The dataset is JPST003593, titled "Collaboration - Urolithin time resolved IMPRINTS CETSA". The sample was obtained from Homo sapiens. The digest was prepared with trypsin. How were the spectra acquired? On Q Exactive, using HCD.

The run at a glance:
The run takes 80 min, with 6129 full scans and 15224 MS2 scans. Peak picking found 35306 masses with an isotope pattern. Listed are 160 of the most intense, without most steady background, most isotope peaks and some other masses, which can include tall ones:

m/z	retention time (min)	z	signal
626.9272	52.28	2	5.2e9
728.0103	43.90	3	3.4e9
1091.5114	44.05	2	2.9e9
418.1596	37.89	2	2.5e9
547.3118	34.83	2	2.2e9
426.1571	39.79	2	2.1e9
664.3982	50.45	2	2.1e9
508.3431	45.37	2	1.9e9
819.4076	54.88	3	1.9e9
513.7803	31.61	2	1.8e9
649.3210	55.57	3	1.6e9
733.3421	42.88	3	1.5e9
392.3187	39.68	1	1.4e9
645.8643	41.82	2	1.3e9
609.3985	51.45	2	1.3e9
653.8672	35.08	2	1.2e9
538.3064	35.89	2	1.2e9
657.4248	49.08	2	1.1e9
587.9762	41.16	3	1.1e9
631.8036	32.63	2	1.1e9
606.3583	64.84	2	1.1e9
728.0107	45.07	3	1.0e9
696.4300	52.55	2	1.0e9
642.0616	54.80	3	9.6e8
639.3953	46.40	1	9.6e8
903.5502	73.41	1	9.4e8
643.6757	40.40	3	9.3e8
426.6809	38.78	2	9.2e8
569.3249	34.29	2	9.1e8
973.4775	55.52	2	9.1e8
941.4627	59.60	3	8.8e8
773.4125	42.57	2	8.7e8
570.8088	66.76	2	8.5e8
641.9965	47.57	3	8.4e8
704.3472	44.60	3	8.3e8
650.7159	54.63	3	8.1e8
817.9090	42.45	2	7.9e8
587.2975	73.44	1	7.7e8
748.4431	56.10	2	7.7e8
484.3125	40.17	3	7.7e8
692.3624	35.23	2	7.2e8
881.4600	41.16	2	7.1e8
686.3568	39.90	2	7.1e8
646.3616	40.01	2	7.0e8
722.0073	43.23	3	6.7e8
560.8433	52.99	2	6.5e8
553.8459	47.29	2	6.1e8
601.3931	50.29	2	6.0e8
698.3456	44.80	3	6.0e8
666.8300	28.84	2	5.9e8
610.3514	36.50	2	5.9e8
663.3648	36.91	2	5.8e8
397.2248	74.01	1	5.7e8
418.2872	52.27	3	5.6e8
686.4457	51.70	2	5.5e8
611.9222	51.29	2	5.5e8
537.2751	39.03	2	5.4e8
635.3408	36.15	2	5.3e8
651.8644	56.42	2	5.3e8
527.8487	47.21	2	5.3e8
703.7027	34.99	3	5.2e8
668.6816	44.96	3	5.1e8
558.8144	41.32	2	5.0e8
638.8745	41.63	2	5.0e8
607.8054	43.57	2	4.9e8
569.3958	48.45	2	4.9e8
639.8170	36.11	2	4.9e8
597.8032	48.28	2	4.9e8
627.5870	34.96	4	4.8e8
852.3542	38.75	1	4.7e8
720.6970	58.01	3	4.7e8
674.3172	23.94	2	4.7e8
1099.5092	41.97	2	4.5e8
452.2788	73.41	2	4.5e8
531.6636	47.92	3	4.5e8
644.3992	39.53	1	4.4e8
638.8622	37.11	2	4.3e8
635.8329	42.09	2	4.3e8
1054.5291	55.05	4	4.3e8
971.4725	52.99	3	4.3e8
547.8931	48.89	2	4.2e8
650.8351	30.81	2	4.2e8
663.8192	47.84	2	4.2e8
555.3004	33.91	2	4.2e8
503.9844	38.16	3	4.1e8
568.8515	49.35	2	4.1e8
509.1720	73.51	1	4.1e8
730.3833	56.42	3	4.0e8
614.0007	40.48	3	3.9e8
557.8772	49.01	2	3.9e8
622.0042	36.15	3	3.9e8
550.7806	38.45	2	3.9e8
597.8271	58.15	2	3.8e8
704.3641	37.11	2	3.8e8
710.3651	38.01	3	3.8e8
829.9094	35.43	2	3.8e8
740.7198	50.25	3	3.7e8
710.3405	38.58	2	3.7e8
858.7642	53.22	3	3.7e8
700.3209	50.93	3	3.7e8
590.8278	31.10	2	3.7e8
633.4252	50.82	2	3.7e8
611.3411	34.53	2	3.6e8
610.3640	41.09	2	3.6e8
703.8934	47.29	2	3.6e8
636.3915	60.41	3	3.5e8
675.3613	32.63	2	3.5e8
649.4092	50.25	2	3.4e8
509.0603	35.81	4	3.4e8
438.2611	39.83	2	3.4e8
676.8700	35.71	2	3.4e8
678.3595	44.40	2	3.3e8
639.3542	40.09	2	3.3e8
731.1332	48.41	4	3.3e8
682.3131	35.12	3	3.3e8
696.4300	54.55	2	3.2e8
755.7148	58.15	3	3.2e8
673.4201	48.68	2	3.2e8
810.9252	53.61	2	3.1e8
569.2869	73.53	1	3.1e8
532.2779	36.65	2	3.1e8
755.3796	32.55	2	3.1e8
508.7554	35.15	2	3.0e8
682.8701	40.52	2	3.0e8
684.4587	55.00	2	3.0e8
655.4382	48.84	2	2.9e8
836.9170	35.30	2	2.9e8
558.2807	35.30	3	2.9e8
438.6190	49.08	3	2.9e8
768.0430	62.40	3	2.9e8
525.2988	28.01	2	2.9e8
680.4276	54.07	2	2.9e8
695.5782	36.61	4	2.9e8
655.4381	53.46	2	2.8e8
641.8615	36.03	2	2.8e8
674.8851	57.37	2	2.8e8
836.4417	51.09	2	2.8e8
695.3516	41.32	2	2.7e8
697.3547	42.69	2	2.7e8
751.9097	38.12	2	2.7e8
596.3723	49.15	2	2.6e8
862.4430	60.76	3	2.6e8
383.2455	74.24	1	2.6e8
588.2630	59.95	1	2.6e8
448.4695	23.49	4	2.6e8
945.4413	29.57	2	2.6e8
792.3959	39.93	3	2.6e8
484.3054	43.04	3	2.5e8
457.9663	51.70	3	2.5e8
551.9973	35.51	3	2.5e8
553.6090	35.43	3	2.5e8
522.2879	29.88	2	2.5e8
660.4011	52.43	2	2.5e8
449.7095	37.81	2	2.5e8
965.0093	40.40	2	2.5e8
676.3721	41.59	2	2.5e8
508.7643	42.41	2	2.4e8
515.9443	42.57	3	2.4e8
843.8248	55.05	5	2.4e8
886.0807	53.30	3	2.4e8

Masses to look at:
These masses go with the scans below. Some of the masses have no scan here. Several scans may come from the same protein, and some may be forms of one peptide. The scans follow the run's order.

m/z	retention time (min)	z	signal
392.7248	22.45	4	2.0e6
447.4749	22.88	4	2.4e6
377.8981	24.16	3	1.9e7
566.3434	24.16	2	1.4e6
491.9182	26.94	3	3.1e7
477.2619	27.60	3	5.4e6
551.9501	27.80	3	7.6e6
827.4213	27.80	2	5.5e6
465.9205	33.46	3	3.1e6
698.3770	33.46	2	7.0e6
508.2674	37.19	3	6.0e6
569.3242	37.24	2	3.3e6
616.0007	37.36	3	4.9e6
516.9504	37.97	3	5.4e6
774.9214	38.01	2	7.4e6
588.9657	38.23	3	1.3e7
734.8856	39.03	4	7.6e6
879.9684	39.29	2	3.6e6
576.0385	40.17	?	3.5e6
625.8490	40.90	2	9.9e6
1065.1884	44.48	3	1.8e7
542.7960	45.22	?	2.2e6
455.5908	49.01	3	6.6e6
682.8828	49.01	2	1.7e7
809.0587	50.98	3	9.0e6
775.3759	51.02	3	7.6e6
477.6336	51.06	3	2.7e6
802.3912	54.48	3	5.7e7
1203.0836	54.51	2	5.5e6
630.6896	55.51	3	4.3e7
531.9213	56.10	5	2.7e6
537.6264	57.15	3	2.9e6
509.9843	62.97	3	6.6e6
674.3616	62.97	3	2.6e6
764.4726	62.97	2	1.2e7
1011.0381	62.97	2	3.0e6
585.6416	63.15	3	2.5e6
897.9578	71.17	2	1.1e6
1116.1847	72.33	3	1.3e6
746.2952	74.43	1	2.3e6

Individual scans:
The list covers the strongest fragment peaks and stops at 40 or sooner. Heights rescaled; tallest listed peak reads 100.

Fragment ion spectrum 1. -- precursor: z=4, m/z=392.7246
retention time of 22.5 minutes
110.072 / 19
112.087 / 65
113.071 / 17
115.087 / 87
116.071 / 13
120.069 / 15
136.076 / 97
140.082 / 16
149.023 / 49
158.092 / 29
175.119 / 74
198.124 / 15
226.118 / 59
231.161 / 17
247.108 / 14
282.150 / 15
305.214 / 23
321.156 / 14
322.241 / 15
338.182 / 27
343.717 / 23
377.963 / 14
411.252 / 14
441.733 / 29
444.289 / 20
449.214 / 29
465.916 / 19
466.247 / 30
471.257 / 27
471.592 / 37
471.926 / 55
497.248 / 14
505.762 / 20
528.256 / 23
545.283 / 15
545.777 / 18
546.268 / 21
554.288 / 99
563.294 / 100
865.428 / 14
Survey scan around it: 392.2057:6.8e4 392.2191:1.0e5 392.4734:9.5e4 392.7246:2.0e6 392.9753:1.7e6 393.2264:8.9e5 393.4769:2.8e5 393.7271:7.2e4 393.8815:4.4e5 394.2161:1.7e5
Matches:
1. [TMTpro]-RPQYRPQYR [99%]
Ion assignments: 175.119 = y(1), 338.182 = y(2), 563.294 = y(4), 282.150 = y(4)(2+), 441.733 = y(6)(2+), 505.762 = y(7)(2+), 554.288 = y(8)(2+), 231.161 = b(1)(2+), 343.717 = b(3)(2+), 158.092 = y(1)-17, 321.156 = y(2)-17, 449.214 = y(3)-17, 545.283 = y(4)-18, 546.268 = y(4)-17, 865.428 = y(6)-17, 497.248 = y(7)-17(2+), 545.777 = y(8)-17(2+), 198.124 = internal PQ-28, 226.118 = internal PQ, 112.087 = R-17 immonium, 136.076 = Y immonium, 305.214 = tag ion

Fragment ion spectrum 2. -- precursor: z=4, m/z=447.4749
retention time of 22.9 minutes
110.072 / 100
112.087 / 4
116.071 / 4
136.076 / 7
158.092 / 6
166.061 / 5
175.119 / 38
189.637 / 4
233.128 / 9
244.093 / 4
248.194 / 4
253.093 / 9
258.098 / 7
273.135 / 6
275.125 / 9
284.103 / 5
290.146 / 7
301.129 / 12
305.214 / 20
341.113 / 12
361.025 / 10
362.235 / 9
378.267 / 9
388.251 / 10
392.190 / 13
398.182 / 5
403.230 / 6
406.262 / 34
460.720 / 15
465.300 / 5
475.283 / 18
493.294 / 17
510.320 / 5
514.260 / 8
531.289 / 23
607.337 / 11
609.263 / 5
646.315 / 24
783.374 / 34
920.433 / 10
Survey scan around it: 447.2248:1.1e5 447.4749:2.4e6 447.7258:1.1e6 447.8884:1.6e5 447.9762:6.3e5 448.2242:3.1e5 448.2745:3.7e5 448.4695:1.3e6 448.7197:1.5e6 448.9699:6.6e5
Matches:
1. [TMTpro]-TSNPYHHDQLDR [99%]
Ion assignments: 175.119 = y(1), 290.146 = y(2), 403.230 = y(3), 531.289 = y(4), 646.315 = y(5), 783.374 = y(6), 392.190 = y(6)(2+), 920.433 = y(7), 460.720 = y(7)(2+), 406.262 = b(1), 493.294 = b(2), 607.337 = b(3), 158.092 = y(1)-17, 514.260 = y(4)-17, 475.283 = b(2)-18, 378.267 = a(1), 465.300 = a(2), 244.093 = internal DQ, 253.093 = internal HD, 273.135 = internal YH-28, 275.125 = internal HH, 301.129 = internal YH, 398.182 = internal PYH, 110.072 = H immonium, 112.087 = R-17 immonium, 136.076 = Y immonium, 305.214 = tag ion

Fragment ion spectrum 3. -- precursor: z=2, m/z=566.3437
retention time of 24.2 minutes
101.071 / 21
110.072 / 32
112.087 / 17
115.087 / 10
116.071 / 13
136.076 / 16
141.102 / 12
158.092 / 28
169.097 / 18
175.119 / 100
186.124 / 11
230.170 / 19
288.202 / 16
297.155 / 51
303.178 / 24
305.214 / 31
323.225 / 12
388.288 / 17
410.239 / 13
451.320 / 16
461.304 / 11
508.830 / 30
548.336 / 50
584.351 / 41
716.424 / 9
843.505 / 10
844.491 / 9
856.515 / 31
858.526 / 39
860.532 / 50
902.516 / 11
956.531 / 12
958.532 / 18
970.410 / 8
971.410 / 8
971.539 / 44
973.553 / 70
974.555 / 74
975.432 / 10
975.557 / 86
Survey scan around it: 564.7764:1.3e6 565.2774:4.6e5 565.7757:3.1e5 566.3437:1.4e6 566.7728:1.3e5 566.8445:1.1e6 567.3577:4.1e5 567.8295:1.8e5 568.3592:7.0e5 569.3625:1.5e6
Matches:
1. DK[TMTpro]PAQIR [98%]
Ion assignments: 175.119 = y(1), 288.202 = y(2), 584.351 = y(5), 508.830 = y(6)(2+), 548.336 = b(2), 716.424 = b(4), 844.491 = b(5), 158.092 = y(1)-17, 297.155 = internal PAQ, 410.239 = internal PAQI, 101.071 = Q immonium, 112.087 = R-17 immonium, 305.214 = tag ion

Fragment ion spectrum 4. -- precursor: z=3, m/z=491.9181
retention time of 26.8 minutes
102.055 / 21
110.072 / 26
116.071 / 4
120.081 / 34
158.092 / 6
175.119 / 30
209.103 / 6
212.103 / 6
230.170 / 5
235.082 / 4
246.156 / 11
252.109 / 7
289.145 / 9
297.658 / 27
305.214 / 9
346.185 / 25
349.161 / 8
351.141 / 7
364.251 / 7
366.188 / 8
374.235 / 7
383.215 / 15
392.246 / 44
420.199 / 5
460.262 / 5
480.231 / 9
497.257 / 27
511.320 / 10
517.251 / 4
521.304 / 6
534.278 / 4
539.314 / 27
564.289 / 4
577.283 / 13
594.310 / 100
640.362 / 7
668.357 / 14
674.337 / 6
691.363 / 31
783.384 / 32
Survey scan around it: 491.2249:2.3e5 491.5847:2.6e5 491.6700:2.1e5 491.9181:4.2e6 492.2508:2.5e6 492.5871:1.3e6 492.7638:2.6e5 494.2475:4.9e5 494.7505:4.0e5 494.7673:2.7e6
Matches:
1. [TMTpro]-SFEDPPNHAR [99%]
Ion assignments: 175.119 = y(1), 246.156 = y(2), 383.215 = y(3), 497.257 = y(4), 594.310 = y(5), 297.658 = y(5)(2+), 691.363 = y(6), 346.185 = y(6)(2+), 392.246 = b(1), 539.314 = b(2), 668.357 = b(3), 783.384 = b(4), 158.092 = y(1)-17, 366.188 = y(3)-17, 480.231 = y(4)-17, 577.283 = y(5)-17, 289.145 = y(5)-17(2+), 674.337 = y(6)-17, 521.304 = b(2)-18, 364.251 = a(1), 511.320 = a(2), 640.362 = a(3), 209.103 = internal HA, 212.103 = internal PN, 252.109 = internal NH, 349.161 = internal PNH, 420.199 = internal PNHA, 517.251 = internal PPNHA, 102.055 = E immonium, 110.072 = H immonium, 120.081 = F immonium, 305.214 = tag ion

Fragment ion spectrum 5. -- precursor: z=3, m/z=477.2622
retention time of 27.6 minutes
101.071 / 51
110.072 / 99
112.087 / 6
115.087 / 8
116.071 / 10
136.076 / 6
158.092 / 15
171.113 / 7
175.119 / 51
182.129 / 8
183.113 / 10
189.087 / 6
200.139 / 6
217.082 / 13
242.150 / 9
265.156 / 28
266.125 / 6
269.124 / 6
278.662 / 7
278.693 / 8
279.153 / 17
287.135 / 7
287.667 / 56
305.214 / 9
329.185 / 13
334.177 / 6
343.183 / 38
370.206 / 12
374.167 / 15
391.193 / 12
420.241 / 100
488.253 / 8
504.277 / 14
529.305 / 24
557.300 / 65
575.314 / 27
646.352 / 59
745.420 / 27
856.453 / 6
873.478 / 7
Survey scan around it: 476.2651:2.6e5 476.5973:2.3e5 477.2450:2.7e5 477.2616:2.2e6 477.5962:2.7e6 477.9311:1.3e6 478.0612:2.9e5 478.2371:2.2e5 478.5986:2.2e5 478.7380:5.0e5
Matches:
1. [TMTpro]-DHQVAALSER [99%]
Ion assignments: 175.119 = y(1), 391.193 = y(3), 504.277 = y(4), 575.314 = y(5), 646.352 = y(6), 745.420 = y(7), 873.478 = y(8), 420.241 = b(1), 557.300 = b(2), 279.153 = b(2)(2+), 343.183 = b(3)(2+), 158.092 = y(1)-17, 287.135 = y(2)-17, 374.167 = y(3)-17, 856.453 = y(8)-17, 334.177 = b(3)-18(2+), 529.305 = a(2), 171.113 = internal VA, 189.087 = internal SE-28, 217.082 = internal SE, 242.150 = internal VAA, 266.125 = internal HQ, 370.206 = internal QVAA, 101.071 = Q immonium, 110.072 = H immonium, 112.087 = R-17 immonium, 305.214 = tag ion

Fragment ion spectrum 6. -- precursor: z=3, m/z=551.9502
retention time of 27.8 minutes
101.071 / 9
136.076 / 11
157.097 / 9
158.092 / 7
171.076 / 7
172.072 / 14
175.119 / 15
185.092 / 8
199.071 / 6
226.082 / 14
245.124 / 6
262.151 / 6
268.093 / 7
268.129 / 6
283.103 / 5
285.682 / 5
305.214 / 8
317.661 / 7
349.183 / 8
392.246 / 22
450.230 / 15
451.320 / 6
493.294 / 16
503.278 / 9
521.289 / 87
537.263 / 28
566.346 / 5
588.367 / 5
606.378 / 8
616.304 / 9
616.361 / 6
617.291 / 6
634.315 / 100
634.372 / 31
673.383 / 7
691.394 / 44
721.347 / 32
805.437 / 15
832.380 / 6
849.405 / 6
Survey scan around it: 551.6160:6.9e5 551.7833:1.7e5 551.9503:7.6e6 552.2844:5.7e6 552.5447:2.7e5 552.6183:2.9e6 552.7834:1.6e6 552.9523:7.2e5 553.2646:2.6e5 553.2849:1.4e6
Matches:
1. [TMTpro]-SELGNQSPSTSSR [99%]
Ion assignments: 175.119 = y(1), 262.151 = y(2), 349.183 = y(3), 450.230 = y(4), 537.263 = y(5), 634.315 = y(6), 317.661 = y(6)(2+), 721.347 = y(7), 849.405 = y(8), 392.246 = b(1), 521.289 = b(2), 634.372 = b(3), 691.394 = b(4), 805.437 = b(5), 158.092 = y(1)-17, 245.124 = y(2)-17, 616.304 = y(6)-18, 617.291 = y(6)-17, 832.380 = y(8)-17, 503.278 = b(2)-18, 616.361 = b(3)-18, 673.383 = b(4)-18, 493.294 = a(2), 606.378 = a(3), 157.097 = internal SP-28, 172.072 = internal GN, 185.092 = internal SP, 101.071 = Q immonium, 305.214 = tag ion

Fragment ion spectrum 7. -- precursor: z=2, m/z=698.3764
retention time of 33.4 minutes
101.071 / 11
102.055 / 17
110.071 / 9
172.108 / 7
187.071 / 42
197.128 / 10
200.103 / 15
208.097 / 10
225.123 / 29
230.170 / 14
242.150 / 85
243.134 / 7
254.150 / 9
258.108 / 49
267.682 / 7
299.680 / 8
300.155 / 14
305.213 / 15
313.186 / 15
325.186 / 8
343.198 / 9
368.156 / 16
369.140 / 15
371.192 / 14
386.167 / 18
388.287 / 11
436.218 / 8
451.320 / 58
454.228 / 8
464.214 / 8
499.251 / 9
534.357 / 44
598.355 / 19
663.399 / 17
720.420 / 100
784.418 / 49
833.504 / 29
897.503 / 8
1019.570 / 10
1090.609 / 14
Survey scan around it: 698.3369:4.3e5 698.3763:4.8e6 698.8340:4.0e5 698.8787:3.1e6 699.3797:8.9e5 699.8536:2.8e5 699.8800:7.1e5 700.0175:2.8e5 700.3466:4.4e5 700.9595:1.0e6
Matches:
1. IQAGEIGEM[Oxidation]K[TMTpro] [99%]
Ion assignments: 451.320 = y(1), 598.355 = y(2), 784.418 = y(4), 897.503 = y(5), 242.150 = b(2), 313.186 = b(3), 499.251 = b(5), 534.357 = y(2)-64, 663.399 = y(3)-64, 720.420 = y(4)-64, 833.504 = y(5)-64, 1019.570 = y(7)-64, 1090.609 = y(8)-64, 225.123 = b(2)-17, 258.108 = internal AGE, 300.155 = internal GEI, 371.192 = internal AGEI, 386.167 = internal QAGE, 101.071 = Q immonium, 102.055 = E immonium, 305.213 = tag ion

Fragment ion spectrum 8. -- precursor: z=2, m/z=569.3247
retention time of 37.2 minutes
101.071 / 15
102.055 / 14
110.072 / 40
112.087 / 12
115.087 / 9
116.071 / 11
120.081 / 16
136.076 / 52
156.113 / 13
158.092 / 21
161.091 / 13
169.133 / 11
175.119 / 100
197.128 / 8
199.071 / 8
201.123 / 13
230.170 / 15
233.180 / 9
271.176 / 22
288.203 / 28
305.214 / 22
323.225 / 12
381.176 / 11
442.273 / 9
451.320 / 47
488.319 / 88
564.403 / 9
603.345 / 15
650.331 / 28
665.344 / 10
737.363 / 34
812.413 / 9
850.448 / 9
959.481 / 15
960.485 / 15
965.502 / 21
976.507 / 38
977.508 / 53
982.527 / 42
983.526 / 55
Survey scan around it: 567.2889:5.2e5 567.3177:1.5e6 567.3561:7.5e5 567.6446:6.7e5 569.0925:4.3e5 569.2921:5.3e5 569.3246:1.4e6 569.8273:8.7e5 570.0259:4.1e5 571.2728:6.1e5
Matches:
1. [TMTpro]-TEDSLLR [98%]
Ion assignments: 175.119 = y(1), 288.203 = y(2), 488.319 = y(4), 603.345 = y(5), 650.331 = b(3), 737.363 = b(4), 850.448 = b(5), 158.092 = y(1)-17, 271.176 = y(2)-17, 102.055 = E immonium, 112.087 = R-17 immonium, 305.214 = tag ion

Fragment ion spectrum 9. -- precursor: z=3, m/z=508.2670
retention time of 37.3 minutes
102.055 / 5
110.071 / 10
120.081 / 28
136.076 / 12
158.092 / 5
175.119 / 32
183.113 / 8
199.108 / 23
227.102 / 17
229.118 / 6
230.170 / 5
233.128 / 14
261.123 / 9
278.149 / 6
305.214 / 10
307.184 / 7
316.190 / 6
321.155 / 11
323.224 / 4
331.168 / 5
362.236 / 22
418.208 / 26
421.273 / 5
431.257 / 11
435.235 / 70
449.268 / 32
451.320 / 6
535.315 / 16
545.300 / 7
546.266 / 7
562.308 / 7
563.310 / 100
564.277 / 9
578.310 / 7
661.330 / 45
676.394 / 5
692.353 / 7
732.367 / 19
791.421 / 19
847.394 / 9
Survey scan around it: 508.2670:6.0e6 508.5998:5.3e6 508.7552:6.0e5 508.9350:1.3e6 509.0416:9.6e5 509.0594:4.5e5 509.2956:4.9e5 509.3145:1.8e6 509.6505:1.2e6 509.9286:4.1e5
Matches:
1. [TMTpro]-GSNLDAPEPYR [99%]
Ion assignments: 175.119 = y(1), 435.235 = y(3), 564.277 = y(4), 661.330 = y(5), 331.168 = y(5)(2+), 732.367 = y(6), 847.394 = y(7), 362.236 = b(1), 449.268 = b(2), 563.310 = b(3), 676.394 = b(4), 791.421 = b(5), 158.092 = y(1)-17, 321.155 = y(2)-17, 418.208 = y(3)-17, 546.266 = y(4)-18, 431.257 = b(2)-18, 545.300 = b(3)-18, 421.273 = a(2), 535.315 = a(3), 199.108 = internal PE-28, 227.102 = internal PE, 229.118 = internal LD, 233.128 = internal PY-28, 261.123 = internal PY, 102.055 = E immonium, 136.076 = Y immonium, 305.214 = tag ion

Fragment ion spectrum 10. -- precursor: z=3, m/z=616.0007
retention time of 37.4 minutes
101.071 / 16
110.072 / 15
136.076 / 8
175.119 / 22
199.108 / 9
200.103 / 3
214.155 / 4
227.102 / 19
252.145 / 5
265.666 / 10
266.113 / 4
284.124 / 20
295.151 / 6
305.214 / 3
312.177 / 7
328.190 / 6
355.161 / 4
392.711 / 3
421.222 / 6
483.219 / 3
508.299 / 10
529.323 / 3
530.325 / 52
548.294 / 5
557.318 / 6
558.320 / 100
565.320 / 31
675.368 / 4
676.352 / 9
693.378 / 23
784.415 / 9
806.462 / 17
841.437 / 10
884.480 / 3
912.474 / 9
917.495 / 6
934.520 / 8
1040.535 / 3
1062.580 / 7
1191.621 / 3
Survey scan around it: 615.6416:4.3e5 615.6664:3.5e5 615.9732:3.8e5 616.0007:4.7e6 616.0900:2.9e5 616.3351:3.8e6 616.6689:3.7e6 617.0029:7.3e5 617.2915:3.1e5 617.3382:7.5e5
Matches:
1. [TMTpro]-D[Dehydrated]GVPEGAQLQGPVHR [85%]
Ion assignments: 175.119 = y(1), 312.177 = y(2), 508.299 = y(4), 565.320 = y(5), 693.378 = y(6), 806.462 = y(7), 934.520 = y(8), 1062.580 = y(10), 1191.621 = y(11), 558.320 = b(3), 784.415 = b(5), 841.437 = b(6), 912.474 = b(7), 1040.535 = b(8), 295.151 = y(2)-17, 548.294 = y(5)-17, 676.352 = y(6)-17, 917.495 = y(8)-17, 530.325 = a(3), 884.480 = a(7), 199.108 = internal PE-28, 200.103 = internal AQ, 227.102 = internal PE, 266.113 = internal PEG-18, 284.124 = internal PEG, 355.161 = internal PEGA, 483.219 = internal PEGAQ, 101.071 = Q immonium, 110.072 = H immonium, 305.214 = tag ion

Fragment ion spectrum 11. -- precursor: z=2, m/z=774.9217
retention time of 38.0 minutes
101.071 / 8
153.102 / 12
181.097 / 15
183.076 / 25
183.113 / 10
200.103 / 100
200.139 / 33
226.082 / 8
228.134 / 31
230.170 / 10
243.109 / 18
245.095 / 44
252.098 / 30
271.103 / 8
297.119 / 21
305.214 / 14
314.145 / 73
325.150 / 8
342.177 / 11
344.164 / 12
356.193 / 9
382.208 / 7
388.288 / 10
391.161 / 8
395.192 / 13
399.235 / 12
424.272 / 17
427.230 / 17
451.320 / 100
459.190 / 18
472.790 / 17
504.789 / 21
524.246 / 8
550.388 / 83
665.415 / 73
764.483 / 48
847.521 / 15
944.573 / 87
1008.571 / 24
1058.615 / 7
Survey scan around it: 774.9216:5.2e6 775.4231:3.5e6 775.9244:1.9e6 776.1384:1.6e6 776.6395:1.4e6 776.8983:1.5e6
Matches:
1. AQNLNPM[Oxidation]VDVK[TMTpro] [99%]
Ion assignments: 451.320 = y(1), 550.388 = y(2), 665.415 = y(3), 764.483 = y(4), 1008.571 = y(6), 504.789 = y(6)(2+), 200.103 = b(2), 314.145 = b(3), 427.230 = b(4), 847.521 = y(5)-64, 944.573 = y(6)-64, 472.790 = y(6)-64(2+), 1058.615 = y(7)-64, 183.076 = b(2)-17, 297.119 = b(3)-17, 524.246 = b(5)-17, 399.235 = a(4), 200.139 = internal NL-28, 228.134 = internal NL, 243.109 = internal QN, 245.095 = internal PM[Oxidation], 342.177 = internal NLN, 344.164 = internal PM[Oxidation]V, 356.193 = internal QNL, 459.190 = internal PM[Oxidation]VD, 101.071 = Q immonium, 305.214 = tag ion

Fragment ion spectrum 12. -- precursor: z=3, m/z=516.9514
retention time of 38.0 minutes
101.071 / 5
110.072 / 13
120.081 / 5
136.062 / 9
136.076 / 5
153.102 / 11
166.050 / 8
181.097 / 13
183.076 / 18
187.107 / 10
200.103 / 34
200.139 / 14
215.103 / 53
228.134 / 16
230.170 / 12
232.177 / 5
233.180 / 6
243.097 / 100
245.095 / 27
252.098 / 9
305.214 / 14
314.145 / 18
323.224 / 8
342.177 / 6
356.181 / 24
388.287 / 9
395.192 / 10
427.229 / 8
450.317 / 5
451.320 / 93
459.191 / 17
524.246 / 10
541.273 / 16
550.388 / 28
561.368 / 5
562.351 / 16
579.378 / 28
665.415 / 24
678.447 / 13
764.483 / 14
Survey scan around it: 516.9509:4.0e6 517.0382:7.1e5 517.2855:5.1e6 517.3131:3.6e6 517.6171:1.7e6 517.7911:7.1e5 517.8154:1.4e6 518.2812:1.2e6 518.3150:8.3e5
The same neutral mass as scan 11, at another charge and at about the same time. Recurring here: that scan's b(2), b(3), b(4), y(1), y(2), y(3) and y(4).
Matches:
1. AQNLNPM[Oxidation]VDVK[TMTpro] [99%]
Ion assignments: 451.320 = y(1), 550.388 = y(2), 665.415 = y(3), 764.483 = y(4), 200.103 = b(2), 314.145 = b(3), 427.229 = b(4), 541.273 = b(5), 183.076 = b(2)-17, 524.246 = b(5)-17, 342.177 = internal NLN, 459.191 = internal PM[Oxidation]VD, 101.071 = Q immonium, 305.214 = tag ion

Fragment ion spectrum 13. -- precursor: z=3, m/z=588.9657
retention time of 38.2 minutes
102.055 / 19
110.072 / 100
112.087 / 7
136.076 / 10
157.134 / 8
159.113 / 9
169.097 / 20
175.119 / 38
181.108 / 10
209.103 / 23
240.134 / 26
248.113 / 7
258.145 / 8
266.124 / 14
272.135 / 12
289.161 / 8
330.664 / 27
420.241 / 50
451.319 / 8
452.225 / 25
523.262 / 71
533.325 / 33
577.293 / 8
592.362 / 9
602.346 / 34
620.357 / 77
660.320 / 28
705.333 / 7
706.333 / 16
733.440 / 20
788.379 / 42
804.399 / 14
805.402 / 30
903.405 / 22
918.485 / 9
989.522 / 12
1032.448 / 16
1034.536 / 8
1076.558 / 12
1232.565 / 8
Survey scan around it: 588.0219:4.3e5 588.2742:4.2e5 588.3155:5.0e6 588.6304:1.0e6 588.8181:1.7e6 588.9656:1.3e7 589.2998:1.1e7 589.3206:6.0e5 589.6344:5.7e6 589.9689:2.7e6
Matches:
1. [TMTpro]-DLSLEN[Deamidated]GAHAYNR [99%]
Ion assignments: 175.119 = y(1), 289.161 = y(2), 452.225 = y(3), 523.262 = y(4), 660.320 = y(5), 330.664 = y(5)(2+), 788.379 = y(7), 903.405 = y(8), 1032.448 = y(9), 1232.565 = y(11), 420.241 = b(1), 533.325 = b(2), 620.357 = b(3), 733.440 = b(4), 1034.536 = b(7), 272.135 = y(2)-17, 602.346 = b(3)-18, 592.362 = a(3), 181.108 = internal AH-28, 209.103 = internal AH, 266.124 = internal GAH, 102.055 = E immonium, 110.072 = H immonium, 112.087 = R-17 immonium, 136.076 = Y immonium

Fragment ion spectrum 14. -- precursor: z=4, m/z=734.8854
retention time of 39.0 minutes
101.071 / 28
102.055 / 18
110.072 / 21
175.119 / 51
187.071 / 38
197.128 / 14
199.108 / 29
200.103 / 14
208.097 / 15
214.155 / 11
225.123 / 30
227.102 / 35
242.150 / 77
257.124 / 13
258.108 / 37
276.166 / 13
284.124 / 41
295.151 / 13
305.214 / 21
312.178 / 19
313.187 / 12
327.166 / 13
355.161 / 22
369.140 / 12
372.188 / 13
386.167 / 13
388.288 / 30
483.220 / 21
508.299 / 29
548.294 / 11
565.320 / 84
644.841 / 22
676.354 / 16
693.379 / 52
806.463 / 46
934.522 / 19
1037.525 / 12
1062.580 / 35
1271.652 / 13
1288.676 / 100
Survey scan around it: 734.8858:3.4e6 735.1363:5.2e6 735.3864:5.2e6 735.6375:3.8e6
Relative to scan 10, the neutral mass is about 1090.53 Da heavier. The peaks in common include that scan's y(1), y(2), y(4), y(5), y(6), y(7), y(8) and y(10).
Matches:
1. IQAGEIGEM[Oxidation]K[TMTpro]DGVPEGAQLQGPVHR [90%]
Ion assignments: 175.119 = y(1), 312.178 = y(2), 508.299 = y(4), 565.320 = y(5), 693.379 = y(6), 806.463 = y(7), 934.522 = y(8), 1062.580 = y(10), 1288.676 = y(12), 644.841 = y(12)(2+), 242.150 = b(2), 313.187 = b(3), 295.151 = y(2)-17, 548.294 = y(5)-17, 676.354 = y(6)-17, 1271.652 = y(12)-17, 225.123 = b(2)-17, 214.155 = a(2), 187.071 = internal GE, 197.128 = internal VP, 199.108 = internal PE-28, 200.103 = internal QA, 227.102 = internal PE, 257.124 = internal QAG, 258.108 = internal AGE, 284.124 = internal PEG, 355.161 = internal PEGA, 386.167 = internal QAGE, 483.220 = internal PEGAQ, 101.071 = Q immonium, 102.055 = E immonium, 110.072 = H immonium, 305.214 = tag ion

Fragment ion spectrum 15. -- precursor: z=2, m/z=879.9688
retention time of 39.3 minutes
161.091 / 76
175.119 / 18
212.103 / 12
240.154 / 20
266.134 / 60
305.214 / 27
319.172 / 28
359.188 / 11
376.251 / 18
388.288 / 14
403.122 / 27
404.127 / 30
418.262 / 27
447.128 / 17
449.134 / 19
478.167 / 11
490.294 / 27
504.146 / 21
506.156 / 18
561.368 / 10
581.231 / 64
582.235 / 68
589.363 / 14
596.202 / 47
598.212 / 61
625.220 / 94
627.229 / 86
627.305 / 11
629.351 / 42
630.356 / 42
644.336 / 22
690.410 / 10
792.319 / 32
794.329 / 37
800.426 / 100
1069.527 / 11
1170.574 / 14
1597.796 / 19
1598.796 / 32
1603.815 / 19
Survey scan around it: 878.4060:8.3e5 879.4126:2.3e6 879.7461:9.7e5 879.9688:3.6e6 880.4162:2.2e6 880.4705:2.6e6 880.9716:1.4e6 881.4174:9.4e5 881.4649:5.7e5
Matches:
1. [TMTpro]-ANVTGPDGVPVEGSR [99%]
Ion assignments: 175.119 = y(1), 319.172 = y(3), 644.336 = y(6), 800.426 = y(8), 1069.527 = y(11), 1170.574 = y(12), 376.251 = b(1), 490.294 = b(2), 589.363 = b(3), 690.410 = b(4), 627.305 = y(6)-17, 561.368 = a(3), 305.214 = tag ion

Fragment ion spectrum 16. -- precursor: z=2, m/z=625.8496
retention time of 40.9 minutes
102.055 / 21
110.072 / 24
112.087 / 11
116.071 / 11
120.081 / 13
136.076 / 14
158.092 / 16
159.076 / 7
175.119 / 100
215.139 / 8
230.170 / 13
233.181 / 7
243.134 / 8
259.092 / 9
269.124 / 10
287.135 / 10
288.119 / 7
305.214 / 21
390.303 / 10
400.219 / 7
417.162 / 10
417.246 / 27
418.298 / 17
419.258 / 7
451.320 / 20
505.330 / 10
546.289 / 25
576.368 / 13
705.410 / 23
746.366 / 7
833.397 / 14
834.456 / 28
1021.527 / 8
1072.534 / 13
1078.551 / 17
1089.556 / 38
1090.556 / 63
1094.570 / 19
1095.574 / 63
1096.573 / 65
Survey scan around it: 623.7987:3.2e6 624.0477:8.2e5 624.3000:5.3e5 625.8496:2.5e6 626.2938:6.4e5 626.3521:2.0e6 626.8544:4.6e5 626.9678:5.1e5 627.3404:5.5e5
Matches:
1. [TMTpro]-LSAEELER [99%]
Ion assignments: 175.119 = y(1), 417.246 = y(3), 546.289 = y(4), 746.366 = y(6), 833.397 = y(7), 418.298 = b(1), 505.330 = b(2), 576.368 = b(3), 705.410 = b(4), 834.456 = b(5), 158.092 = y(1)-17, 287.135 = y(2)-17, 400.219 = y(3)-17, 390.303 = a(1), 288.119 = internal SAE, 417.162 = internal SAEE, 102.055 = E immonium, 112.087 = R-17 immonium, 305.214 = tag ion

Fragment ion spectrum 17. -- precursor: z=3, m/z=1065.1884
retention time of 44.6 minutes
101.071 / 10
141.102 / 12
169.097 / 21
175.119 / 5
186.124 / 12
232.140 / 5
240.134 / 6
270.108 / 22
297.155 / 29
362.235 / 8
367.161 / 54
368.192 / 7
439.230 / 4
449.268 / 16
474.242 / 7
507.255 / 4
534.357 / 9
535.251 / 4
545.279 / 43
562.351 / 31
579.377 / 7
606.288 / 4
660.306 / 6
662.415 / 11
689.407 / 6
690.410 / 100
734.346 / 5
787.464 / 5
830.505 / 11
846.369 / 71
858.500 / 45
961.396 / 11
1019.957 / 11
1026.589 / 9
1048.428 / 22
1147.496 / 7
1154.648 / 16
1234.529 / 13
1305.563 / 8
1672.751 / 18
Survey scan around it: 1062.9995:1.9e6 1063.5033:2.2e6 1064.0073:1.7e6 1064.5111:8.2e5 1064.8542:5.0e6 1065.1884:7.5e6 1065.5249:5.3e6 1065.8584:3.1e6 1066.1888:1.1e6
Matches: no peptide assigned

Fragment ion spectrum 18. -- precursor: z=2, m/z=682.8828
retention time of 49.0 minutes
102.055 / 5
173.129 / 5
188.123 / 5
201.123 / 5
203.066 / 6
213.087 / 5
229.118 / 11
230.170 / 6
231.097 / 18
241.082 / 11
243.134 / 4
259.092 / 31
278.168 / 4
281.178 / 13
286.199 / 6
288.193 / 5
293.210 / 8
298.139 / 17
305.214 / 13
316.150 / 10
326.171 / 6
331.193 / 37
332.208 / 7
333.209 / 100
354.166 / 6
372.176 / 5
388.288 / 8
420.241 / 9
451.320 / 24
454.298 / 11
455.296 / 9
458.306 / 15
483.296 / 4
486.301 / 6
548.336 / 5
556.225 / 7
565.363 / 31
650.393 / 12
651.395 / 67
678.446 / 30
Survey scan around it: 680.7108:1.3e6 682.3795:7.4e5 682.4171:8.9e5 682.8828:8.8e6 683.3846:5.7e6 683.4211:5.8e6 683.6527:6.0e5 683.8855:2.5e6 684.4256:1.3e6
Matches:
1. EEIDSILNK[TMTpro] [99%]
Ion assignments: 451.320 = y(1), 565.363 = y(2), 678.446 = y(3), 259.092 = b(2), 372.176 = b(3), 548.336 = y(2)-17, 241.082 = b(2)-18, 354.166 = b(3)-18, 556.225 = b(5)-18, 102.055 = a(1), 231.097 = a(2), 298.139 = internal IDS-18, 316.150 = internal IDS, 305.214 = tag ion

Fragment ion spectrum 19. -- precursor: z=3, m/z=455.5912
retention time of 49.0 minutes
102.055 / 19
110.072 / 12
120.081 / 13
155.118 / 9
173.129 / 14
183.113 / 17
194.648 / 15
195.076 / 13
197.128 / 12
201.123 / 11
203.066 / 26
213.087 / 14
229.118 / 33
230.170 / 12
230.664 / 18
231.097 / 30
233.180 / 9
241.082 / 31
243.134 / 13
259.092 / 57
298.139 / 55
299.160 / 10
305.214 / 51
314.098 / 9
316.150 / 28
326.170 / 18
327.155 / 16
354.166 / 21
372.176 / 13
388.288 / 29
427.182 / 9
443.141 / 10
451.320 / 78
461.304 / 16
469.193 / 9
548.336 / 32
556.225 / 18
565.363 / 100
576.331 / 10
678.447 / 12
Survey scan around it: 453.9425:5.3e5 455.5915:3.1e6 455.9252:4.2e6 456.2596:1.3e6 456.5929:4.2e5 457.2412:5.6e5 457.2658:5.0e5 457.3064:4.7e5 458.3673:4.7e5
Same neutral mass as scan 18, in a different charge state and at about the same time. Shared peaks include scan 18's b(2), b(3), y(1), y(2) and y(3).
Matches:
1. EEIDSILNK[TMTpro] [99%]
Ion assignments: 451.320 = y(1), 565.363 = y(2), 678.447 = y(3), 259.092 = b(2), 372.176 = b(3), 548.336 = y(2)-17, 241.082 = b(2)-18, 354.166 = b(3)-18, 469.193 = b(4)-18, 556.225 = b(5)-18, 102.055 = a(1), 231.097 = a(2), 173.129 = internal SI-28, 183.113 = internal SI-18, 201.123 = internal SI, 203.066 = internal DS, 229.118 = internal ID, 243.134 = internal EI, 298.139 = internal IDS-18, 316.150 = internal IDS, 305.214 = tag ion

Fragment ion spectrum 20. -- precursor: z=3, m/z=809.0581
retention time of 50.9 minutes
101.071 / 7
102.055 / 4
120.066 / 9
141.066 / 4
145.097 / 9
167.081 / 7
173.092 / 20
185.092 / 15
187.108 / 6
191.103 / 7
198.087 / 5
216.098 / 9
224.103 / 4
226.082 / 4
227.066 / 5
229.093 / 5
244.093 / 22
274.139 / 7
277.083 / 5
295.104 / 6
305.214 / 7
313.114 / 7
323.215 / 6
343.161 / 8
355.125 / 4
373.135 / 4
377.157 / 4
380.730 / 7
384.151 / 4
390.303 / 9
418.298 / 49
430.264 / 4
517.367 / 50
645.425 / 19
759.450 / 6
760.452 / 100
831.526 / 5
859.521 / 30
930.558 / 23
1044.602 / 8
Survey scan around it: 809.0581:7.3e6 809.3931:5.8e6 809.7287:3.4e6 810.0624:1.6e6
Matches:
1. [TMTpro]-LVQDVANNTNEEAGDGTTTAT [90%]
Ion assignments: 120.066 = y(1), 191.103 = y(2), 418.298 = b(1), 517.367 = b(2), 645.425 = b(3), 760.452 = b(4), 859.521 = b(5), 930.558 = b(6), 1044.602 = b(7), 102.055 = y(1)-18, 173.092 = y(2)-18, 274.139 = y(3)-18, 390.303 = a(1), 831.526 = a(5), 198.087 = internal NT-18, 216.098 = internal NT, 229.093 = internal NN, 244.093 = internal QD, 343.161 = internal VQD, 355.125 = internal NEE-18, 373.135 = internal NEE, 101.071 = Q immonium, 305.214 = tag ion

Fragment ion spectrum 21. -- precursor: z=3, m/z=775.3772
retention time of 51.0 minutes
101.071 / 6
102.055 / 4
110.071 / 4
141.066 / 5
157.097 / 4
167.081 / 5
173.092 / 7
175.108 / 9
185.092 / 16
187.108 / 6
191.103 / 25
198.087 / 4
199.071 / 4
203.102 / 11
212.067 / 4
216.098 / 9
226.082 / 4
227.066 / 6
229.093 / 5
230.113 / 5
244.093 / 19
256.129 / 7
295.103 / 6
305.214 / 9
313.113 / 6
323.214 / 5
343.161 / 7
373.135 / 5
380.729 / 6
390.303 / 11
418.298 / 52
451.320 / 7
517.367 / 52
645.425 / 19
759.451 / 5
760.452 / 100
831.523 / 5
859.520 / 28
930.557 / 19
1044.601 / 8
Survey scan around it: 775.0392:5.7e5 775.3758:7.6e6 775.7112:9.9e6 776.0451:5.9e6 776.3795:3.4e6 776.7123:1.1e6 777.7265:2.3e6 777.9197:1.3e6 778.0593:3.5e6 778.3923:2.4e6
Against scan 20, the neutral mass is about 101.04 Da lighter. Shared peaks include scan 20's b(1), b(2), b(3), b(4), b(5), b(6) and b(7).
Matches:
1. [TMTpro]-LVQDVANNTNEEAGDGTTTA [90%]
Ion assignments: 191.103 = y(2), 418.298 = b(1), 517.367 = b(2), 645.425 = b(3), 760.452 = b(4), 859.520 = b(5), 930.557 = b(6), 1044.601 = b(7), 173.092 = y(2)-18, 390.303 = a(1), 831.523 = a(5), 175.108 = internal TT-28, 185.092 = internal TT-18, 198.087 = internal NT-18, 203.102 = internal TT, 216.098 = internal NT, 229.093 = internal NN, 244.093 = internal QD, 343.161 = internal VQD, 373.135 = internal NEE, 101.071 = Q immonium, 102.055 = E immonium, 305.214 = tag ion

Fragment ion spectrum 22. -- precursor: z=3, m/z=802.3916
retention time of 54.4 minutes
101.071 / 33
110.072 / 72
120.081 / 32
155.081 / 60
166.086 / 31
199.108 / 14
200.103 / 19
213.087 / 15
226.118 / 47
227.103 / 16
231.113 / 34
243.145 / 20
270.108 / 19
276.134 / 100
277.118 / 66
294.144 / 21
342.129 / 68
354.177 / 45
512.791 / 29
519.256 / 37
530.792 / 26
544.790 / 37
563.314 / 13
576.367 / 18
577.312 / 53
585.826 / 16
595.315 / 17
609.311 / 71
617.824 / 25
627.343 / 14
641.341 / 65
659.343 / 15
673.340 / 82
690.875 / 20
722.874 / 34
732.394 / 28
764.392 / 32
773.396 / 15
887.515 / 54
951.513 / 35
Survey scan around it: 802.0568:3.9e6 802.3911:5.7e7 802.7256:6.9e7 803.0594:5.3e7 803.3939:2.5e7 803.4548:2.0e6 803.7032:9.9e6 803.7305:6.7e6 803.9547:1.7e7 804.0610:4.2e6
Matches:
1. [TMTpro]-GLTM[Oxidation]LDHEQVTPEDPGAQF [99%]
Ion assignments: 166.086 = y(1), 294.144 = y(2), 519.256 = y(5), 576.367 = b(3), 951.513 = b(6), 544.790 = b(7)(2+), 609.311 = b(8)(2+), 673.340 = b(9)(2+), 722.874 = b(10)(2+), 773.396 = b(11)(2+), 276.134 = y(2)-18, 277.118 = y(2)-17, 887.515 = b(6)-64, 764.392 = b(11)-18(2+), 155.081 = internal PG, 199.108 = internal TP, 200.103 = internal AQ, 213.087 = internal DP, 226.118 = internal PGA, 227.103 = internal PE, 270.108 = internal DPG, 342.129 = internal PED, 354.177 = internal PGAQ, 101.071 = Q immonium, 110.072 = H immonium, 120.081 = F immonium

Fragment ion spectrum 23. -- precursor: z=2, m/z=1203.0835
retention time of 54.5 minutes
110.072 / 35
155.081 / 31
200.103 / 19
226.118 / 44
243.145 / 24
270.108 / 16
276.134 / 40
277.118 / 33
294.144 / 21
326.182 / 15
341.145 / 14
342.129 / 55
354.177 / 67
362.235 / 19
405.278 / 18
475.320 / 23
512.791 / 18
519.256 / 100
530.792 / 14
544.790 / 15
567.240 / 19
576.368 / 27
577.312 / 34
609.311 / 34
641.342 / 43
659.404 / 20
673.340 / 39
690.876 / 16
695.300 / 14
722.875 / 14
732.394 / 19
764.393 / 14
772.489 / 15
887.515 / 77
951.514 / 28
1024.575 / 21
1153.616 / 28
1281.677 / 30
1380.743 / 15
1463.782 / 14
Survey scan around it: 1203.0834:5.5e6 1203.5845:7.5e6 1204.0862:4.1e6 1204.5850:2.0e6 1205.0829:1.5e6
The same neutral mass as scan 22, at another charge and at about the same time. Recurring here: that scan's b(3), b(6), b(9)(2+), b(10)(2+), y(2) and y(5).
Matches:
1. [TMTpro]-GLTM[Oxidation]LDHEQVTPEDPGAQF [90%]
Ion assignments: 294.144 = y(2), 519.256 = y(5), 362.235 = b(1), 475.320 = b(2), 576.368 = b(3), 951.514 = b(6), 673.340 = b(9)(2+), 722.875 = b(10)(2+), 276.134 = y(2)-18, 277.118 = y(2)-17, 659.404 = b(4)-64, 772.489 = b(5)-64, 887.515 = b(6)-64, 1024.575 = b(7)-64, 1153.616 = b(8)-64, 1281.677 = b(9)-64, 1380.743 = b(10)-64, 764.393 = b(11)-18(2+), 226.118 = internal PGA, 270.108 = internal DPG, 341.145 = internal DPGA, 342.129 = internal PED, 354.177 = internal PGAQ, 567.240 = internal PEDPGA, 110.072 = H immonium

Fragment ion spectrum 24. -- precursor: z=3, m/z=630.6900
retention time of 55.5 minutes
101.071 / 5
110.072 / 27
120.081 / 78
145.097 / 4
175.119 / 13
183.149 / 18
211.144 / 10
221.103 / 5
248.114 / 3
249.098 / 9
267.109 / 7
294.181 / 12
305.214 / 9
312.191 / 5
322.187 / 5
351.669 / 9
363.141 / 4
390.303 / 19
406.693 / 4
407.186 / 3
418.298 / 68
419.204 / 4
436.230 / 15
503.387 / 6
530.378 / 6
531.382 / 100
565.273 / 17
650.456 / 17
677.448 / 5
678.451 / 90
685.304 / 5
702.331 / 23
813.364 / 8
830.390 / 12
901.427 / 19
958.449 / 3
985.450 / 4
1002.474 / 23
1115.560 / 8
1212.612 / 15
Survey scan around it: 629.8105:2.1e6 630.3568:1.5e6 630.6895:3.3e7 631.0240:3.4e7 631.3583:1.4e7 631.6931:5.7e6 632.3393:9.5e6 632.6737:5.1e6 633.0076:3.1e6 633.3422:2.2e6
Matches:
1. [TMTpro]-LLFPLTAQHENFR [99%]
Ion assignments: 175.119 = y(1), 322.187 = y(2), 436.230 = y(3), 565.273 = y(4), 702.331 = y(5), 351.669 = y(5)(2+), 830.390 = y(6), 901.427 = y(7), 1002.474 = y(8), 1115.560 = y(9), 1212.612 = y(10), 418.298 = b(1), 531.382 = b(2), 678.451 = b(3), 419.204 = y(3)-17, 685.304 = y(5)-17, 813.364 = y(6)-17, 406.693 = y(6)-18(2+), 407.186 = y(6)-17(2+), 985.450 = y(8)-17, 390.303 = a(1), 503.387 = a(2), 650.456 = a(3), 183.149 = internal PL-28, 211.144 = internal PL, 249.098 = internal HE-18, 267.109 = internal HE, 294.181 = internal PLT-18, 312.191 = internal PLT, 101.071 = Q immonium, 110.072 = H immonium, 120.081 = F immonium, 305.214 = tag ion

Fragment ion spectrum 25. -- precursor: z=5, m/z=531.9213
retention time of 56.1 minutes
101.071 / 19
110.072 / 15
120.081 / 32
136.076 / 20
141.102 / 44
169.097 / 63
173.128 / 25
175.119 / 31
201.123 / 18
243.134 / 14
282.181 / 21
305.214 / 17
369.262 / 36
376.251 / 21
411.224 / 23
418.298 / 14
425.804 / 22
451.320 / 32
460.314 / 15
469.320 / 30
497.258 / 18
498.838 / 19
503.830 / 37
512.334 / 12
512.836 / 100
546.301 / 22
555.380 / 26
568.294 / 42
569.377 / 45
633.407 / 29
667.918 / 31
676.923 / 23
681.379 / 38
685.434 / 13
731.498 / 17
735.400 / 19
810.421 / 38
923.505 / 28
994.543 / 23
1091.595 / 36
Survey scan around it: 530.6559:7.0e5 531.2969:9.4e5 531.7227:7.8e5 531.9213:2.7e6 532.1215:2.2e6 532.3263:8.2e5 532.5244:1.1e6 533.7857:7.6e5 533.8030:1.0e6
Matches:
1. [TMTpro]-K[TMTpro]ISSIQSIVPALEIANAHR [99%]
Ion assignments: 175.119 = y(1), 497.258 = y(4), 568.294 = y(5), 681.379 = y(6), 810.421 = y(7), 923.505 = y(8), 994.543 = y(9), 1091.595 = y(10), 546.301 = y(10)(2+), 369.262 = b(1)(2+), 425.804 = b(2)(2+), 469.320 = b(3)(2+), 512.836 = b(4)(2+), 569.377 = b(5)(2+), 633.407 = b(6)(2+), 676.923 = b(7)(2+), 460.314 = b(3)-18(2+), 503.830 = b(4)-18(2+), 667.918 = b(7)-18(2+), 141.102 = internal PA-28, 169.097 = internal PA, 173.128 = internal IS-28, 201.123 = internal IS, 243.134 = internal LE, 282.181 = internal PAL, 411.224 = internal PALE, 101.071 = Q immonium, 110.072 = H immonium, 305.214 = tag ion

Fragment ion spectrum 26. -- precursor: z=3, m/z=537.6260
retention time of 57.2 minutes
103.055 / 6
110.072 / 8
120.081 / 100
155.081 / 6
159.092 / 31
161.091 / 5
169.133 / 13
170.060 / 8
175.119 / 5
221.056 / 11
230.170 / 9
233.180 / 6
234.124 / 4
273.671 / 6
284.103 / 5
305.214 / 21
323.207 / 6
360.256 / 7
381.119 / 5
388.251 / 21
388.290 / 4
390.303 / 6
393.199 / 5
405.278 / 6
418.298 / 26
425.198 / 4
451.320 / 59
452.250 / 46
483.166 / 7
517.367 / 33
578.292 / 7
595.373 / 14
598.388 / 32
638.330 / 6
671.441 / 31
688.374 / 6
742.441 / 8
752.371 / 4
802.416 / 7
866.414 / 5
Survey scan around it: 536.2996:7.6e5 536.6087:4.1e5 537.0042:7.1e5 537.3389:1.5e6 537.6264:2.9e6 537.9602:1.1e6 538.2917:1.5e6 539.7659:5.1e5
Matches:
1. [TMTpro]-M[Oxidation]WNNFFK[TMTpro] [99%]
Ion assignments: 451.320 = y(1), 598.388 = y(2), 452.250 = b(1), 638.330 = b(2), 752.371 = b(3), 866.414 = b(4), 688.374 = b(3)-64, 802.416 = b(4)-64, 120.081 = F immonium, 159.092 = W immonium, 305.214 = tag ion

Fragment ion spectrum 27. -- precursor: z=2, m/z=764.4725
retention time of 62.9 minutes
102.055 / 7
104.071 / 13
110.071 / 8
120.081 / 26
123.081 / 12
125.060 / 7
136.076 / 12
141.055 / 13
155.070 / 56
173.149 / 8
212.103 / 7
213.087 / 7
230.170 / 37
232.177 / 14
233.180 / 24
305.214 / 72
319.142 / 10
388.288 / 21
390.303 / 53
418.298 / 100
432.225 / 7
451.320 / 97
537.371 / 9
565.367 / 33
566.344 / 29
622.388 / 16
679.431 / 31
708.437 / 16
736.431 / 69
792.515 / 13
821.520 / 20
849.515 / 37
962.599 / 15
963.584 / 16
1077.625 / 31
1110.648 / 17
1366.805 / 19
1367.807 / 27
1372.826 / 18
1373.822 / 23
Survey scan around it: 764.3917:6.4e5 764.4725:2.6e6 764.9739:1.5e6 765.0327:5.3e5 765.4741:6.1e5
Matches:
1. [TMTpro]-LFGNILDK[TMTpro] [99%]
Ion assignments: 451.320 = y(1), 566.344 = y(2), 679.431 = y(3), 792.515 = y(4), 963.584 = y(6), 1110.648 = y(7), 418.298 = b(1), 565.367 = b(2), 622.388 = b(3), 736.431 = b(4), 849.515 = b(5), 962.599 = b(6), 1077.625 = b(7), 390.303 = a(1), 537.371 = a(2), 708.437 = a(4), 821.520 = a(5), 319.142 = internal FGN, 432.225 = internal FGNI, 120.081 = F immonium, 305.214 = tag ion

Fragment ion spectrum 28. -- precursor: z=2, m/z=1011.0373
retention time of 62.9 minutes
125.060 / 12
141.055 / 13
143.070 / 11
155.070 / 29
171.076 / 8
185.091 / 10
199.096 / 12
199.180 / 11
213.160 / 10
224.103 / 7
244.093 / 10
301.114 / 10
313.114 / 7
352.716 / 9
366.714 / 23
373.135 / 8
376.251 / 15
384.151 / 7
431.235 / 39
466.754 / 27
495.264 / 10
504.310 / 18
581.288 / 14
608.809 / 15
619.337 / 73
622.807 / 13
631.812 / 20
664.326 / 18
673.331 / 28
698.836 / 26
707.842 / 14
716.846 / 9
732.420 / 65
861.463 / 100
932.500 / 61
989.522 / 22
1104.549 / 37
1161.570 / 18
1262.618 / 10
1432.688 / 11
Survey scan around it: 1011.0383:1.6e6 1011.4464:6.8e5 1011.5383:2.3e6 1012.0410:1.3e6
Matches:
1. [TMTpro]-AQDIEAGDGTTSVVIIAG [99%]
Ion assignments: 376.251 = b(1), 504.310 = b(2), 619.337 = b(3), 732.420 = b(4), 861.463 = b(5), 932.500 = b(6), 989.522 = b(7), 1104.549 = b(8), 1161.570 = b(9), 1262.618 = b(10), 1432.688 = b(12)-18, 213.160 = internal VI, 244.093 = internal QD, 301.114 = internal AGDG, 373.135 = internal EAGD

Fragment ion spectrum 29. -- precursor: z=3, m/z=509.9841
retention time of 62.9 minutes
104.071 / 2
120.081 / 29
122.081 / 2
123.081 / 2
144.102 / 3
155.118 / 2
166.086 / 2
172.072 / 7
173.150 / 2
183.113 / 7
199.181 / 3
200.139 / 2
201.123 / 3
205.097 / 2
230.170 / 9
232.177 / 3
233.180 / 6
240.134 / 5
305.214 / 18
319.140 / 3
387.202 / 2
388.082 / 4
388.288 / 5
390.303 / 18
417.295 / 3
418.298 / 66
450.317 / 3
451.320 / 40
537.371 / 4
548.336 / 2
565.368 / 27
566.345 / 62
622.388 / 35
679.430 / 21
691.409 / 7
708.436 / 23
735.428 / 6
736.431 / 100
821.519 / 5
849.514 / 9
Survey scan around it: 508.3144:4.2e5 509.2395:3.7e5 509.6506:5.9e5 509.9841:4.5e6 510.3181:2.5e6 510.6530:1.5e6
Same neutral mass as scan 27, at another charge and at about the same time. Recurring here: that scan's b(1), b(2), b(3), b(4), b(5), y(1), y(2) and y(3).
Matches:
1. [TMTpro]-LFGNILDK[TMTpro] [99%]
Ion assignments: 451.320 = y(1), 566.345 = y(2), 679.430 = y(3), 418.298 = b(1), 565.368 = b(2), 622.388 = b(3), 736.431 = b(4), 849.514 = b(5), 548.336 = y(2)-18, 390.303 = a(1), 537.371 = a(2), 708.436 = a(4), 821.519 = a(5), 172.072 = internal GN, 205.097 = internal FG, 319.140 = internal FGN, 120.081 = F immonium, 305.214 = tag ion

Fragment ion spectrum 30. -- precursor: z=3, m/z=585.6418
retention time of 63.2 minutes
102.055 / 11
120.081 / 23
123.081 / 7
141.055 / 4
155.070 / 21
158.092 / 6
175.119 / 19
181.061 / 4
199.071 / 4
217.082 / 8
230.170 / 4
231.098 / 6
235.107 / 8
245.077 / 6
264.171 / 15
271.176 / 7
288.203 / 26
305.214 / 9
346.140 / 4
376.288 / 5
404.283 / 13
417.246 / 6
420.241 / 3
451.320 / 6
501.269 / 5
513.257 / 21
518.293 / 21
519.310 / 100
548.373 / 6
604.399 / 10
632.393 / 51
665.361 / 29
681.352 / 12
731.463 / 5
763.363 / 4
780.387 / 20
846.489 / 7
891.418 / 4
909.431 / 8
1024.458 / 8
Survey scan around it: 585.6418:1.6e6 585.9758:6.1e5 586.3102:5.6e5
Matches:
1. [TMTpro]-VDLVDEN[Deamidated]FTELR [99%]
Ion assignments: 175.119 = y(1), 288.203 = y(2), 417.246 = y(3), 518.293 = y(4), 665.361 = y(5), 780.387 = y(6), 909.431 = y(7), 1024.458 = y(8), 404.283 = b(1), 519.310 = b(2), 632.393 = b(3), 731.463 = b(4), 846.489 = b(5), 158.092 = y(1)-17, 271.176 = y(2)-17, 501.269 = y(4)-17, 763.363 = y(6)-17, 891.418 = y(7)-18, 376.288 = a(1), 604.399 = a(3), 217.082 = internal DE-28, 231.098 = internal TE, 245.077 = internal DE, 102.055 = E immonium, 120.081 = F immonium, 305.214 = tag ion

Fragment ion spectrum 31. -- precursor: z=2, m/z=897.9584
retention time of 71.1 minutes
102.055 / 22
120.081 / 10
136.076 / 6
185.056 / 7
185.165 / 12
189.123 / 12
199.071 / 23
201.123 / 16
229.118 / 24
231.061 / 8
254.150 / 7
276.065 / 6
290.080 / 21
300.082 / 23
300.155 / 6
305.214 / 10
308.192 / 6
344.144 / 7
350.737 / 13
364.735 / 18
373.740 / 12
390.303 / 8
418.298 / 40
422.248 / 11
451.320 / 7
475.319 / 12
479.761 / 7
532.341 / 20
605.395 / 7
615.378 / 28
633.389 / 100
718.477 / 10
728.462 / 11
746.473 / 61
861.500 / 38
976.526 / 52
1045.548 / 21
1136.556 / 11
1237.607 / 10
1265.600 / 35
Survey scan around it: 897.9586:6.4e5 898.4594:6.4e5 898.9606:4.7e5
Matches:
1. [TMTpro]-LGGTIDDC[Carbamidomethyl]ELVEGL [99%]
Ion assignments: 189.123 = y(2), 418.298 = b(1), 475.319 = b(2), 532.341 = b(3), 633.389 = b(4), 746.473 = b(5), 861.500 = b(6), 976.526 = b(7), 1136.556 = b(8), 1265.600 = b(9), 300.155 = y(3)-18, 615.378 = b(4)-18, 728.462 = b(5)-18, 390.303 = a(1), 605.395 = a(4), 718.477 = a(5), 1237.607 = a(9), 201.123 = internal ID-28, 229.118 = internal ID, 231.061 = internal DD, 276.065 = internal DC[Carbamidomethyl], 290.080 = internal C[Carbamidomethyl]E, 344.144 = internal IDD, 102.055 = E immonium, 305.214 = tag ion

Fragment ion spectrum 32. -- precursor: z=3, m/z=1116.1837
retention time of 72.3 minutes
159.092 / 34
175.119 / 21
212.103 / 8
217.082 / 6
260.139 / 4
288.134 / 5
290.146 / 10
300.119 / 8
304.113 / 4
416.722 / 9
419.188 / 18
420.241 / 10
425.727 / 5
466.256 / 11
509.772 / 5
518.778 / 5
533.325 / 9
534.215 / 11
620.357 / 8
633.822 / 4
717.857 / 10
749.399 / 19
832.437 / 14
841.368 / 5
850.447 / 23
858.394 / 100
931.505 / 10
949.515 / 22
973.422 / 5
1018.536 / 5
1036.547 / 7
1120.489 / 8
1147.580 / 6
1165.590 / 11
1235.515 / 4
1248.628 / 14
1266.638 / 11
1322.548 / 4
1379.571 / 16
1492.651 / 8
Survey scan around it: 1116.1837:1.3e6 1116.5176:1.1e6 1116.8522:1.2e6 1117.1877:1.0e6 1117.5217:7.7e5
Matches:
1. [TMTpro]-DISETVSETWSTDVLGSDFDPNIDEDR [99%]
Ion assignments: 175.119 = y(1), 290.146 = y(2), 419.188 = y(3), 534.215 = y(4), 858.394 = y(7), 973.422 = y(8), 1120.489 = y(9), 1235.515 = y(10), 1322.548 = y(11), 1379.571 = y(12), 1492.651 = y(13), 420.241 = b(1), 533.325 = b(2), 620.357 = b(3), 749.399 = b(4), 850.447 = b(5), 949.515 = b(6), 1036.547 = b(7), 1165.590 = b(8), 1266.638 = b(9), 841.368 = y(7)-17, 832.437 = b(5)-18, 931.505 = b(6)-18, 1018.536 = b(7)-18, 1147.580 = b(8)-18, 1248.628 = b(9)-18, 212.103 = internal PN, 217.082 = internal SE, 260.139 = internal TW-28, 288.134 = internal TW, 304.113 = internal STD, 159.092 = W immonium

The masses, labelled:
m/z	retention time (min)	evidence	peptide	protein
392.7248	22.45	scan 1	[TMTpro]-RPQYRPQYR	YBX3
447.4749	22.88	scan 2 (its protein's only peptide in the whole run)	[TMTpro]-TSNPYHHDQLDR	CDK8 (rests on one peptide)
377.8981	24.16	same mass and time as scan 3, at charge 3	DK[TMTpro]PAQIR	CCT4
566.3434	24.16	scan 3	DK[TMTpro]PAQIR	CCT4
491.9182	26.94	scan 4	[TMTpro]-SFEDPPNHAR	DNMT1
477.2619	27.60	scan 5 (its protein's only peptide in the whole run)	[TMTpro]-DHQVAALSER	MID1 (rests on one peptide)
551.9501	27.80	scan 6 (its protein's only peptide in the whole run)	[TMTpro]-SELGNQSPSTSSR	TOR1AIP1 (rests on one peptide)
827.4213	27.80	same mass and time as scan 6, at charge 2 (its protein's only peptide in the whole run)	[TMTpro]-SELGNQSPSTSSR	TOR1AIP1 (rests on one peptide)
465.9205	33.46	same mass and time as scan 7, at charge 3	IQAGEIGEM[Oxidation]K[TMTpro]	YBX3
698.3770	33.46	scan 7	IQAGEIGEM[Oxidation]K[TMTpro]	YBX3
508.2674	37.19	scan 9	[TMTpro]-GSNLDAPEPYR	DNMT1
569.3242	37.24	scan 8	[TMTpro]-TEDSLLR	DNMT1
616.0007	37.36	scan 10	[TMTpro]-D[Dehydrated]GVPEGAQLQGPVHR	YBX3
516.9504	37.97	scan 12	AQNLNPM[Oxidation]VDVK[TMTpro]	SAE1
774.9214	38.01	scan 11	AQNLNPM[Oxidation]VDVK[TMTpro]	SAE1
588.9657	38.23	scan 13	[TMTpro]-DLSLEN[Deamidated]GAHAYNR	DNMT1
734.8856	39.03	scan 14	IQAGEIGEM[Oxidation]K[TMTpro]DGVPEGAQLQGPVHR	YBX3
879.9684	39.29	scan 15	[TMTpro]-ANVTGPDGVPVEGSR	YBX3
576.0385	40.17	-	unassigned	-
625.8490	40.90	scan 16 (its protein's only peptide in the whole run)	[TMTpro]-LSAEELER	CWC25 (rests on one peptide)
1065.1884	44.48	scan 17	unassigned	-
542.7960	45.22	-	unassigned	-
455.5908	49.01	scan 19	EEIDSILNK[TMTpro]	SMS
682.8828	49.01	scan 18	EEIDSILNK[TMTpro]	SMS
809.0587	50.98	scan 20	[TMTpro]-LVQDVANNTNEEAGDGTTTAT	HSPD1
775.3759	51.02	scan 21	[TMTpro]-LVQDVANNTNEEAGDGTTTA	HSPD1
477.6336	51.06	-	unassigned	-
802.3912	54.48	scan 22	[TMTpro]-GLTM[Oxidation]LDHEQVTPEDPGAQF	SAE1
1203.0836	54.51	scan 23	[TMTpro]-GLTM[Oxidation]LDHEQVTPEDPGAQF	SAE1
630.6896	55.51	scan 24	[TMTpro]-LLFPLTAQHENFR	UCHL1
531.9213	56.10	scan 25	[TMTpro]-K[TMTpro]ISSIQSIVPALEIANAHR	HSPD1
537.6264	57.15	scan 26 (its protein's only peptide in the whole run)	[TMTpro]-M[Oxidation]WNNFFK[TMTpro]	GNPDA1 (or a close relative) (rests on one peptide)
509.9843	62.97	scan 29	[TMTpro]-LFGNILDK[TMTpro]	DNMT1
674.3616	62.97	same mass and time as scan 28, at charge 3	[TMTpro]-AQDIEAGDGTTSVVIIAG	CCT4
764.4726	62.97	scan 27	[TMTpro]-LFGNILDK[TMTpro]	DNMT1
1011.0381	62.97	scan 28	[TMTpro]-AQDIEAGDGTTSVVIIAG	CCT4
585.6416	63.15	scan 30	[TMTpro]-VDLVDEN[Deamidated]FTELR	UBE2K
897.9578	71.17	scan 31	[TMTpro]-LGGTIDDC[Carbamidomethyl]ELVEGL	CCT4
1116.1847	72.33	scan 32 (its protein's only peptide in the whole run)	[TMTpro]-DISETVSETWSTDVLGSDFDPNIDEDR	GAPVD1 (rests on one peptide)
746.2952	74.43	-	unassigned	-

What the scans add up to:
- Scans 1, 7, 10, 14 and 15: 5 peptides of Y-box-binding protein 3 (YBX3, P16989). These scans cover residues 155-169, 225-233 and 259-283 of its 372 residues.
- Scans 3, 28 and 31: 3 peptides of T-complex protein 1 subunit delta (CCT4, P50991). These scans cover residues 28-34, 97-114 and 214-227 of its 539 residues.
- Scans 4, 8, 9, 13, 27 and 29: 5 peptides of DNA (cytosine-5)-methyltransferase 1 (DNMT1, P26358). These scans cover residues 89-101, 546-552, 982-992, 1095-1104 and 1565-1572 of its 1616 residues.
- Scans 11, 12, 22 and 23: 2 peptides of SUMO-activating enzyme subunit 1 (SAE1, Q9UBE0). These scans cover residues 62-80 and 99-109 of its 346 residues.
- Scans 20, 21 and 25: 3 peptides of 60 kDa heat shock protein, mitochondrial (HSPD1, P10809). These scans cover residues 97-117 and 250-268 of its 573 residues.